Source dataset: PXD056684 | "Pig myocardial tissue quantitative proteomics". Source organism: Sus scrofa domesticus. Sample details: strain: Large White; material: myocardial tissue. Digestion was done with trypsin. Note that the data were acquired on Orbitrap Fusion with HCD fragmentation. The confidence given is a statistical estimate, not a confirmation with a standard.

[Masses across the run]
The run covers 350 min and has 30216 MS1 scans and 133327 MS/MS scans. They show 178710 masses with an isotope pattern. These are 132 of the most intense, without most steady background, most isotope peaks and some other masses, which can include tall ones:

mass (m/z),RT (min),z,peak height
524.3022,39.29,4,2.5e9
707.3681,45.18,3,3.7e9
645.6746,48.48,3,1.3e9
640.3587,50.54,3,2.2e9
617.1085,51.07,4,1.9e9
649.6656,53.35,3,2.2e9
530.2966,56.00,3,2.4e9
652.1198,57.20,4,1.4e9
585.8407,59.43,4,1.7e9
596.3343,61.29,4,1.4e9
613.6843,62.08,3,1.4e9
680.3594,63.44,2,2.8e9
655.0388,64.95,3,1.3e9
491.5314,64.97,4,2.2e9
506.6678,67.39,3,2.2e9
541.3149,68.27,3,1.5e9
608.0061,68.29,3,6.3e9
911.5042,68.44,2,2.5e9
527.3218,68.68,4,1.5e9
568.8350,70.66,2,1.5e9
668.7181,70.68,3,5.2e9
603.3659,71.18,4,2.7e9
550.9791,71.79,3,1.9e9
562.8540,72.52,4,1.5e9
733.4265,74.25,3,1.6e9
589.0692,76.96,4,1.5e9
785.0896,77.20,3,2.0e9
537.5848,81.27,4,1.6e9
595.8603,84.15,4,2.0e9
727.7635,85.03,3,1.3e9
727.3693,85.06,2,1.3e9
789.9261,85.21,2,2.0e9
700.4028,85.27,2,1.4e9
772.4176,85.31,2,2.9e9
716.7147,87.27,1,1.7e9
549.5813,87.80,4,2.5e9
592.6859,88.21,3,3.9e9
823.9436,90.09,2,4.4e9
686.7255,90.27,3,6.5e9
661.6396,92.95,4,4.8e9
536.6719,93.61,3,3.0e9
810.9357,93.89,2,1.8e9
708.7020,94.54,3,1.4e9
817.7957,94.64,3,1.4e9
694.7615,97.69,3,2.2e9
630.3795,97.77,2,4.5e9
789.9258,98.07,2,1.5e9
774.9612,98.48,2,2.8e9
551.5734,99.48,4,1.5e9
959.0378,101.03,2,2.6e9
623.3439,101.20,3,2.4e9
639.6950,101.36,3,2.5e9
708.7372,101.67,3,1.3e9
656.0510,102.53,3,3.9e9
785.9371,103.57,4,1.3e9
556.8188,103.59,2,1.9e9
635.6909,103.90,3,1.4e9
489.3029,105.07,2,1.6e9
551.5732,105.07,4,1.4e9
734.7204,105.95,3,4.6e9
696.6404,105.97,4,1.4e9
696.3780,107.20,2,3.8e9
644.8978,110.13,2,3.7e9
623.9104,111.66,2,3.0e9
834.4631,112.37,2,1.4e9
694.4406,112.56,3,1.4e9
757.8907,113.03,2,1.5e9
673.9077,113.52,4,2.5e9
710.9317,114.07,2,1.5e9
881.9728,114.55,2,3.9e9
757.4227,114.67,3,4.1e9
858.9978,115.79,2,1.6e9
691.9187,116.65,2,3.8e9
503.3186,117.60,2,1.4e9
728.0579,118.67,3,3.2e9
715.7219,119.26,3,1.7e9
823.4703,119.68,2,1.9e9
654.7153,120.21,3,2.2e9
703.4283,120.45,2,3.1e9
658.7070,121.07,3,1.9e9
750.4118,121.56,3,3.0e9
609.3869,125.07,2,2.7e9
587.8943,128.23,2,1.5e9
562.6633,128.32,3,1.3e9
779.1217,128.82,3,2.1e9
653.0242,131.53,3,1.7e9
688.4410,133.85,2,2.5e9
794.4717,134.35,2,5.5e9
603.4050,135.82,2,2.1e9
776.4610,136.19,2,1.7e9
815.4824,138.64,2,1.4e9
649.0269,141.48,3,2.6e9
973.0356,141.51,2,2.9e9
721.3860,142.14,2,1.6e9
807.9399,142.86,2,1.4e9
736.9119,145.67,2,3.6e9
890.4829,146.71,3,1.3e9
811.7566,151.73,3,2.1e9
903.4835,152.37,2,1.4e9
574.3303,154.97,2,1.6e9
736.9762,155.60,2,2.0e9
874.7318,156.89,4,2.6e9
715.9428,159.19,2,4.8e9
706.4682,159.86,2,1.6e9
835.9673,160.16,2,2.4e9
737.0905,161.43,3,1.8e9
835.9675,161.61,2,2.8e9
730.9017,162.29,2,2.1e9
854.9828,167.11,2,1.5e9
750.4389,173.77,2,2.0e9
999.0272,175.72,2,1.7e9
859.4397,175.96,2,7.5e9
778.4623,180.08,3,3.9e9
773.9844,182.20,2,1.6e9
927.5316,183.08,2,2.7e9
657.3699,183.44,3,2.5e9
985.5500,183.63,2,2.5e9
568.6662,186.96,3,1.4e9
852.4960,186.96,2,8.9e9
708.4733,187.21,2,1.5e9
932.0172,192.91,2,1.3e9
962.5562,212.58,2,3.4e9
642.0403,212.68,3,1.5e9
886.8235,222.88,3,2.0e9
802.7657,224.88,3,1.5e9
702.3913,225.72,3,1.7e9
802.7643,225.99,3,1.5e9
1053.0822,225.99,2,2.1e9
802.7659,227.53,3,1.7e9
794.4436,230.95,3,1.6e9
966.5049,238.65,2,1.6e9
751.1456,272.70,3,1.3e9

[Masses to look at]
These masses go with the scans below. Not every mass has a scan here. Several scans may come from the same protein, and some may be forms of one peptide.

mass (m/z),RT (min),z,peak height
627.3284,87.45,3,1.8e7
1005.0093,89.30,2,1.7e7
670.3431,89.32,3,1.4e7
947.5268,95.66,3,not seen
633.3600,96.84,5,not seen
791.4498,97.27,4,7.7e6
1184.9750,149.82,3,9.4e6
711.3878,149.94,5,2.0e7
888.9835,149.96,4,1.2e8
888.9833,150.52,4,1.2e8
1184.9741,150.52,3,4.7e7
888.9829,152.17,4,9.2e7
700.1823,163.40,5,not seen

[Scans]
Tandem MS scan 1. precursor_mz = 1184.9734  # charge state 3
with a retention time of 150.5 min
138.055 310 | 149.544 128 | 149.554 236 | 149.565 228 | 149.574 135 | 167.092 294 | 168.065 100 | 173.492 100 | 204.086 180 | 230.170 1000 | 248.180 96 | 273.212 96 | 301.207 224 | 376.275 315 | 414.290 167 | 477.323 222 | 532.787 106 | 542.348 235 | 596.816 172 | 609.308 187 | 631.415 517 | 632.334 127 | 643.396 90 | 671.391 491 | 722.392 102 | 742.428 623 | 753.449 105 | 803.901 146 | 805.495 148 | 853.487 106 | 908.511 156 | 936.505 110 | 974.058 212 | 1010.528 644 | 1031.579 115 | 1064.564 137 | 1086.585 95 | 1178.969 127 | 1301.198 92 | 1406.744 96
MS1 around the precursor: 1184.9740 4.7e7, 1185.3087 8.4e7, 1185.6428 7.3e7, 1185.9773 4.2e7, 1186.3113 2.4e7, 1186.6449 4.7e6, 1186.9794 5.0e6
Marked peaks:
ion	m/z
intact tag	230.17
a1	273.21
b1	301.21
y1	376.28
b2	414.29
y2	477.32
b7++	532.79
b3	542.35
b8++	596.82
y7++	631.42
b9++	632.33
a4	643.40
b4	671.39
b5	742.43
y9++	753.45
b12++	803.90
y5	805.50
y11++	853.49
y12-H2O++	908.51
b6	936.51
y13++	974.06
y14++	1031.58
b7	1064.56
parent-H2O+++	1178.97
Best match: [TMT6plex]-ALQEAH[Carbamidomethyl]QQALDDLQAEEDK[TMT6plex]VNTLTK[TMT6plex] (90%)

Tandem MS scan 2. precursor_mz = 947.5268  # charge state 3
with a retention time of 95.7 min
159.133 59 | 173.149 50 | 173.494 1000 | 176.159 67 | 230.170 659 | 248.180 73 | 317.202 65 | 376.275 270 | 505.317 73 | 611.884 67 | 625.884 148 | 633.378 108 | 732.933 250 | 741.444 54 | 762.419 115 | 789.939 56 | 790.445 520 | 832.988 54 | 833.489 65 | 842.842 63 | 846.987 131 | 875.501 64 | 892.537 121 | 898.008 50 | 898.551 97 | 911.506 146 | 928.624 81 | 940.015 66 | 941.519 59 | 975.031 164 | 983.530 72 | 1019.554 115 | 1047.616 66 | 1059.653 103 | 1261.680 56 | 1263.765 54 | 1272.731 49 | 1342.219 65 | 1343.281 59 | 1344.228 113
Marked peaks:
ion	m/z
intact tag	230.17
y1	376.28
y2	505.32
b6++	625.88
y3	633.38
b8++	732.93
y4	762.42
b9++	790.45
b10++	846.99
y5	875.50
b11++	911.51
b4	928.62
b12++	940.02
parent-H2O+++	941.52
b13++	983.53
y7	1019.55
y9	1261.68
Best match: [TMT6plex]-VK[TMT6plex]LEQH[Carbamidomethyl]VDDLEGSLEQEK[TMT6plex] (75%)

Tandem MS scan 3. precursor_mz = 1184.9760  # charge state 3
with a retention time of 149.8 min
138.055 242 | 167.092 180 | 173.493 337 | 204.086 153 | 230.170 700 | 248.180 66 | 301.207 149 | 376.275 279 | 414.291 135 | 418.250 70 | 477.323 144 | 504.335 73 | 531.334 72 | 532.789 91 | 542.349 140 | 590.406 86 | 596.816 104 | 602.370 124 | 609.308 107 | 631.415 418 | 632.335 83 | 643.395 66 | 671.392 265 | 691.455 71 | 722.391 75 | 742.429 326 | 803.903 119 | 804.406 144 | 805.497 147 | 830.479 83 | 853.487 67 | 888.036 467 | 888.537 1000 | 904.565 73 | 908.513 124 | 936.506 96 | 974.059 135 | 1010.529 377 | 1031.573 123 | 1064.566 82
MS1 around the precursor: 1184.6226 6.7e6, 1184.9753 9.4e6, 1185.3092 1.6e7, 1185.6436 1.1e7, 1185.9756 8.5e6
The same precursor as scan 1. Recurring here: that scan's b12++, y1, y2, y5, y7++, y11++, y13++ and y14++.
Marked peaks:
ion	m/z
intact tag	230.17
b1	301.21
y1	376.28
b2	414.29
y2	477.32
b7++	532.79
b3	542.35
y3	590.41
b8++	596.82
y7++	631.42
b9++	632.34
a4	643.40
b4	671.39
y4	691.46
b5	742.43
b12++	803.90
b12++ 13C	804.41
y5	805.50
y11++	853.49
y6	904.57
y12-H2O++	908.51
b6	936.51
y13++	974.06
y14++	1031.57
b7	1064.57
Best match: [TMT6plex]-ALQEAH[Carbamidomethyl]QQALDDLQAEEDK[TMT6plex]VNTLTK[TMT6plex] (90%)

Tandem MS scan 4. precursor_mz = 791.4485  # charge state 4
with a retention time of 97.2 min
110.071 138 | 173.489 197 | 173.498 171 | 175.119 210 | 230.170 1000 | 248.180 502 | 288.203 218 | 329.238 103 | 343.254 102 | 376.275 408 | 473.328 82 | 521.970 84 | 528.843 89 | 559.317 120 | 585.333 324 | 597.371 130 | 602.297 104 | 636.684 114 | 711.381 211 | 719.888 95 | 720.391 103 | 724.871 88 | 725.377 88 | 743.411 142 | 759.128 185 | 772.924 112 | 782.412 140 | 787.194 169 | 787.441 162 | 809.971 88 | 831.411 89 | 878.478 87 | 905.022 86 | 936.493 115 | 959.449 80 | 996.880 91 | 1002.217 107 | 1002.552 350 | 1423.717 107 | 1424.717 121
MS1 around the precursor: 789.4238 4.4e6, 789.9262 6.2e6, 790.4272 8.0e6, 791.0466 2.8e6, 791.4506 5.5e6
Marked peaks:
ion	m/z
immonium H	110.07
intact tag	230.17
b1	329.24
y1	376.28
b5++	528.84
b6++	597.37
b9++	772.92
parent-NH3++++	787.19
parent-NH3++++ 13C	787.44
y10++	809.97
Best match: [TMT6plex]-VK[TMT6plex]LEQHVDDLEGSLEQEK[TMT6plex]K[TMT6plex] plus a sodium ion in place of a proton (+21.982 Da), site not determined (40%)

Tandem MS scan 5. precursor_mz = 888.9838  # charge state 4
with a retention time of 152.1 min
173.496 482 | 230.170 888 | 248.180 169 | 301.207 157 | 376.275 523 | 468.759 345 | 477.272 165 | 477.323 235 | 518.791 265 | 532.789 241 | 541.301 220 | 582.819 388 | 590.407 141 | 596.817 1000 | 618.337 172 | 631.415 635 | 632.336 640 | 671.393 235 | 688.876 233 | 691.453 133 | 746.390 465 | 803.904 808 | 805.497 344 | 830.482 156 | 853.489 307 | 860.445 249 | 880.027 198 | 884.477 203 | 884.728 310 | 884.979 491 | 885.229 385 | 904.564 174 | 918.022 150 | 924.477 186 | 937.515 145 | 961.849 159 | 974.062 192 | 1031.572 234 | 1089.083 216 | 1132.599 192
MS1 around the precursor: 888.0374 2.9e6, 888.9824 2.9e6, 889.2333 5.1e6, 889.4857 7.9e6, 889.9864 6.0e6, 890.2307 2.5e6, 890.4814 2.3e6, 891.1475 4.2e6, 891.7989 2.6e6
The same neutral mass as scan 3, in a different charge state, but 2 min later. Recurring here: that scan's y3, y4, y5, y6, y7++, y11++, y13++ and y14++.
Marked peaks:
ion	m/z
intact tag	230.17
b1	301.21
y1	376.28
b6++	468.76
y2	477.32
b7++	532.79
y3	590.41
b8++	596.82
y7++	631.42
b9++	632.34
b4	671.39
b10++	688.88
y4	691.45
b11++	746.39
b12++	803.90
y5	805.50
y11++	853.49
b13++	860.45
parent-H2O++++	884.48
parent-NH3++++	884.73
parent-NH3++++ 13C	884.98
parent-NH3++++ 13C2	885.23
y6	904.56
b14++	924.48
y13++	974.06
y14++	1031.57
y15++	1089.08
Best match: [TMT6plex]-ALQEAH[Carbamidomethyl]QQALDDLQAEEDK[TMT6plex]VNTLTK[TMT6plex] (75%)

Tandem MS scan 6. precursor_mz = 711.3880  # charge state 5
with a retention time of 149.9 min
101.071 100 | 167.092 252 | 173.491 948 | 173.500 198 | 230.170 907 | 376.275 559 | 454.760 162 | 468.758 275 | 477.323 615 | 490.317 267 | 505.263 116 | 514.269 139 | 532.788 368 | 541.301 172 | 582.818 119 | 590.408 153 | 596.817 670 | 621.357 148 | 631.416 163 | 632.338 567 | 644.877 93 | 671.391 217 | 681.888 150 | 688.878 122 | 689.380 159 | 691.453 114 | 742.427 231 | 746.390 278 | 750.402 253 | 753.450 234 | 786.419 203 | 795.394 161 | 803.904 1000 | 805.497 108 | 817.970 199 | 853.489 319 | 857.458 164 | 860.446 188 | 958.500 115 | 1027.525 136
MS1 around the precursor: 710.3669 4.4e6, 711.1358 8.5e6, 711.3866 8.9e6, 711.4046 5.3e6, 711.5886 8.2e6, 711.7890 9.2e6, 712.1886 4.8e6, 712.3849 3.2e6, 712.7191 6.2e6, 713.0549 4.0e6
Same neutral mass as scan 3, in a different charge state and at about the same time. Recurring here: that scan's b12++, y1, y2, y3, y4, y5, y7++ and y11++.
Marked peaks:
ion	m/z
immonium Q	101.07
intact tag	230.17
y1	376.28
b6++	468.76
y2	477.32
b7++	532.79
y3	590.41
b8++	596.82
y7++	631.42
b9++	632.34
b4	671.39
b10++	688.88
b10++ 13C	689.38
y4	691.45
b5	742.43
b11++	746.39
y9++	753.45
b12-NH3++	795.39
b12++	803.90
y5	805.50
y10++	817.97
y11++	853.49
b13++	860.45
Best match: [TMT6plex]-ALQEAH[Carbamidomethyl]QQALDDLQAEEDK[TMT6plex]VNTLTK[TMT6plex] (90%)

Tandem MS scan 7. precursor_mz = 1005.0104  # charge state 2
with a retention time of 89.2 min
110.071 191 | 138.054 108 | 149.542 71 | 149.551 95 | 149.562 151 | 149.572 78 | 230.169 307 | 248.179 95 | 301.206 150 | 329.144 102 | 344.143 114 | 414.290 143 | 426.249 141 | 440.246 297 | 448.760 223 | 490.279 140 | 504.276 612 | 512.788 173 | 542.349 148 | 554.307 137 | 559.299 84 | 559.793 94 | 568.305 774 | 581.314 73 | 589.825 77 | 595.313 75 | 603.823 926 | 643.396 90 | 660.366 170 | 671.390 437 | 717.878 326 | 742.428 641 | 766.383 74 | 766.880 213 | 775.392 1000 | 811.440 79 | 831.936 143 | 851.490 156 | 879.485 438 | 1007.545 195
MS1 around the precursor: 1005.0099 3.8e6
Compared with scan 1, this peptide measures about 1543.89 Da lighter. Recurring here: that scan's b1, b2, b3, b4 and b5.
Marked peaks:
ion	m/z
immonium H	110.07
intact tag	230.17
b1	301.21
y3-H2O	329.14
internal LDD	344.14
b2	414.29
b3	542.35
b8-H2O++	559.30
b8-NH3++	559.79
b8++	568.31
b9-NH3++	595.31
b9++	603.82
a4	643.40
b10++	660.37
b4	671.39
b11++	717.88
b5	742.43
b12-H2O++	766.38
b12-NH3++	766.88
b12++	775.39
b13++	831.94
a6	851.49
b6	879.49
b7	1007.55
Best match: [TMT6plex]-ALQEAHQQALDDLQAE (99%)

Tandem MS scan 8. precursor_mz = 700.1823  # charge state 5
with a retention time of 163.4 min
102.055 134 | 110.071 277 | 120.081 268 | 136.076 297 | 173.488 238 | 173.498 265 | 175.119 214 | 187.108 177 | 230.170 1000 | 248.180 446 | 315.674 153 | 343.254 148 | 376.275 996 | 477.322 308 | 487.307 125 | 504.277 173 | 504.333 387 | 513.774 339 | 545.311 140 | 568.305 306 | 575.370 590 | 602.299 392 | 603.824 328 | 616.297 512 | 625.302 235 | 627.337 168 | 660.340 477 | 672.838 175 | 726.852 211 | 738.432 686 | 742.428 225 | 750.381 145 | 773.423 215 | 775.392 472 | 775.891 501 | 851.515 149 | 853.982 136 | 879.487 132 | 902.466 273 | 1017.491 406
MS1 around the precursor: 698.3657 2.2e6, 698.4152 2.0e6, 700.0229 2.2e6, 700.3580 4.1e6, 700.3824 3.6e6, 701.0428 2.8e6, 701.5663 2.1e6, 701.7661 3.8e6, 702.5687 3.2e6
Marked peaks:
ion	m/z
immonium E	102.06
immonium H	110.07
intact tag	230.17
y1	376.28
y2	477.32
b7++	504.28
b8++	568.31
b9++	603.82
b5	742.43
b12++	775.39
b12++ 13C	775.89
y11++	853.98
b6	879.49
Best match: [TMT6plex]-ALQEAHQQALDDLQAEEDK[TMT6plex]VN[Deamidated]TLTK[TMT6plex] (40%) / [TMT6plex]-ALQEAHQQALDDLQAEEDK[TMT6plex]VNTLTK[TMT6plex] as its M+1 isotope (35%)
Either deamidation, or the instrument picked a heavier isotope.

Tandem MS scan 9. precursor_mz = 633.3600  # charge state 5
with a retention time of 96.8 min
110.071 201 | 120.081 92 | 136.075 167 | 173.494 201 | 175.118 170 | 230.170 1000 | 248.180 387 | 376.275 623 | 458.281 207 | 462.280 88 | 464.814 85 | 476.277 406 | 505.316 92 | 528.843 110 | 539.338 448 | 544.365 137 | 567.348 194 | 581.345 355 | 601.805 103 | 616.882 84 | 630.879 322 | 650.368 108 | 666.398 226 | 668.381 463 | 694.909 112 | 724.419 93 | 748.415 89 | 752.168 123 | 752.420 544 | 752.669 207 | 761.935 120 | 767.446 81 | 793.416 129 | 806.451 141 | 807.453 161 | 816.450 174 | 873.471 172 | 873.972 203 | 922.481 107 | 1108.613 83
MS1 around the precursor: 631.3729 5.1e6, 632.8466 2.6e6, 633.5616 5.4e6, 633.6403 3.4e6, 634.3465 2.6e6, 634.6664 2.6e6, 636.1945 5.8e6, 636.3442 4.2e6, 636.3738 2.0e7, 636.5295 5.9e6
Marked peaks:
ion	m/z
immonium H	110.07
intact tag	230.17
y1	376.28
b4++	464.81
b5++	528.84
y6++	616.88
b9++	761.94
Best match: [TMT6plex]-VK[TMT6plex]LEQHVDDLEGSLEQEK[TMT6plex]K[TMT6plex], carrying a sodium ion in place of a proton (+21.982 Da) at an undetermined site (40%)

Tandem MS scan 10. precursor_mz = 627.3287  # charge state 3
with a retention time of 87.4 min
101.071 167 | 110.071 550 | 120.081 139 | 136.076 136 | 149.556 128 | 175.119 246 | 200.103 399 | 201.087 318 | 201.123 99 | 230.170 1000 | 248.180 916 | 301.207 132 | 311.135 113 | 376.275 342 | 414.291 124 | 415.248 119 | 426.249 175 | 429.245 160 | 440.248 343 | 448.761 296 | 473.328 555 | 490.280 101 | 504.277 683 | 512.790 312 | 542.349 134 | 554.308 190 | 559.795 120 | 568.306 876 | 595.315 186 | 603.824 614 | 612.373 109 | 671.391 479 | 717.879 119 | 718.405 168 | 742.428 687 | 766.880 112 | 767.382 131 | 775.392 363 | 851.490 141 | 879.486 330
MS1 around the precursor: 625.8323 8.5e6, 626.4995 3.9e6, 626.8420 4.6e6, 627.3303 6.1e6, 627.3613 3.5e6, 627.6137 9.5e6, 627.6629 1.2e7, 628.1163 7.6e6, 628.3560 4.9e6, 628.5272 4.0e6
Compared with scan 7, this peptide measures about 129.04 Da lighter. Shared peaks include scan 7's b3, b4, b5, b6, b8++, b9++, b11++ and b12++.
Marked peaks:
ion	m/z
immonium Q	101.07
immonium H	110.07
y2-H2O	200.10
y2-NH3	201.09
intact tag	230.17
b1	301.21
b2	414.29
b6++	440.25
b7++	504.28
b3	542.35
b8-NH3++	559.80
b8++	568.31
b9-NH3++	595.32
b9++	603.82
b4	671.39
b11++	717.88
b5	742.43
b12-NH3++	766.88
b12-NH3++ 13C	767.38
b12++	775.39
a6	851.49
b6	879.49
Best match: [TMT6plex]-ALQEAHQQALDDLQA (99%)

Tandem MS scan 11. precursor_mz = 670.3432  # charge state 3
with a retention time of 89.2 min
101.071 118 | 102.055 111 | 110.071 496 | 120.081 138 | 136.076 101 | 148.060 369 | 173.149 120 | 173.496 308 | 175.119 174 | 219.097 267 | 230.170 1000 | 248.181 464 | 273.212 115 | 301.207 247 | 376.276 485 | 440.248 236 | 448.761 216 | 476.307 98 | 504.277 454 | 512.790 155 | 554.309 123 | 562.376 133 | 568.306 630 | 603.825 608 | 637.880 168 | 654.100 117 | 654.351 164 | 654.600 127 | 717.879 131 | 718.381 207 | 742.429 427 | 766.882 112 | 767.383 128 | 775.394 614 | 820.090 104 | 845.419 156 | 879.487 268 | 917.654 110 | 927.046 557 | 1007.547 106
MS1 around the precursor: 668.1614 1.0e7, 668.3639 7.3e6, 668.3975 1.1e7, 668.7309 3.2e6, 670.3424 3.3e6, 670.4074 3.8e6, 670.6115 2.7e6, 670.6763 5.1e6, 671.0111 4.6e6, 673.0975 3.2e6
Same neutral mass as scan 7, at another charge and at about the same time. Shared peaks include scan 7's b1, b5, b6, b7, b8++, b9++, b11++ and b12++.
Marked peaks:
ion	m/z
immonium Q	101.07
immonium E	102.06
immonium H	110.07
y1	148.06
y2	219.10
intact tag	230.17
a1	273.21
b1	301.21
b6++	440.25
b7++	504.28
b8++	568.31
b9++	603.83
b11++	717.88
b11++ 13C	718.38
b5	742.43
b12-NH3++	766.88
b12-NH3++ 13C	767.38
b12++	775.39
b6	879.49
b7	1007.55
Best match: [TMT6plex]-ALQEAHQQALDDLQAE (99%)

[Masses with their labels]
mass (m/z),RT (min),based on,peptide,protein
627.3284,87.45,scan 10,[TMT6plex]-ALQEAHQQALDDLQA,MYH7
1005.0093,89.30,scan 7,[TMT6plex]-ALQEAHQQALDDLQAE,MYH7
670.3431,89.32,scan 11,[TMT6plex]-ALQEAHQQALDDLQAE,MYH7
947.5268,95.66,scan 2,[TMT6plex]-VK[TMT6plex]LEQH[Carbamidomethyl]VDDLEGSLEQEK[TMT6plex] (uncertain),"MYH7, if the peptide is right"
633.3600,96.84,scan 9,"[TMT6plex]-VK[TMT6plex]LEQHVDDLEGSLEQEK[TMT6plex]K[TMT6plex] plus a sodium ion in place of a proton (+21.982 Da), site not determined (only a guess)","MYH7, if the peptide is right"
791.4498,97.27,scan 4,[TMT6plex]-VK[TMT6plex]LEQHVDDLEGSLEQEK[TMT6plex]K[TMT6plex] with a sodium ion in place of a proton (+21.982 Da); the site is not settled (only a guess),"MYH7, if the peptide is right"
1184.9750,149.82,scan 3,[TMT6plex]-ALQEAH[Carbamidomethyl]QQALDDLQAEEDK[TMT6plex]VNTLTK[TMT6plex],MYH7
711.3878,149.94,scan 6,[TMT6plex]-ALQEAH[Carbamidomethyl]QQALDDLQAEEDK[TMT6plex]VNTLTK[TMT6plex],MYH7
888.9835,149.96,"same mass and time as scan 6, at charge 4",[TMT6plex]-ALQEAH[Carbamidomethyl]QQALDDLQAEEDK[TMT6plex]VNTLTK[TMT6plex],MYH7
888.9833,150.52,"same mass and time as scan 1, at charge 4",[TMT6plex]-ALQEAH[Carbamidomethyl]QQALDDLQAEEDK[TMT6plex]VNTLTK[TMT6plex],MYH7
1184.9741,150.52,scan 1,[TMT6plex]-ALQEAH[Carbamidomethyl]QQALDDLQAEEDK[TMT6plex]VNTLTK[TMT6plex],MYH7
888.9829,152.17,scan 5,[TMT6plex]-ALQEAH[Carbamidomethyl]QQALDDLQAEEDK[TMT6plex]VNTLTK[TMT6plex] (uncertain),"MYH7, if the peptide is right"
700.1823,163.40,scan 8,[TMT6plex]-ALQEAHQQALDDLQAEEDK[TMT6plex]VN[Deamidated]TLTK[TMT6plex] (only a guess),"MYH7, if the peptide is right"

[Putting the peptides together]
- Scans 1, 3, 6, 7, 10 and 11: 3 peptides of Myosin-7 (MYH7, P79293). These scans cover residues 998-1022 of its 1935 residues. Scans 2, 4, 5, 8 and 9 may belong here too.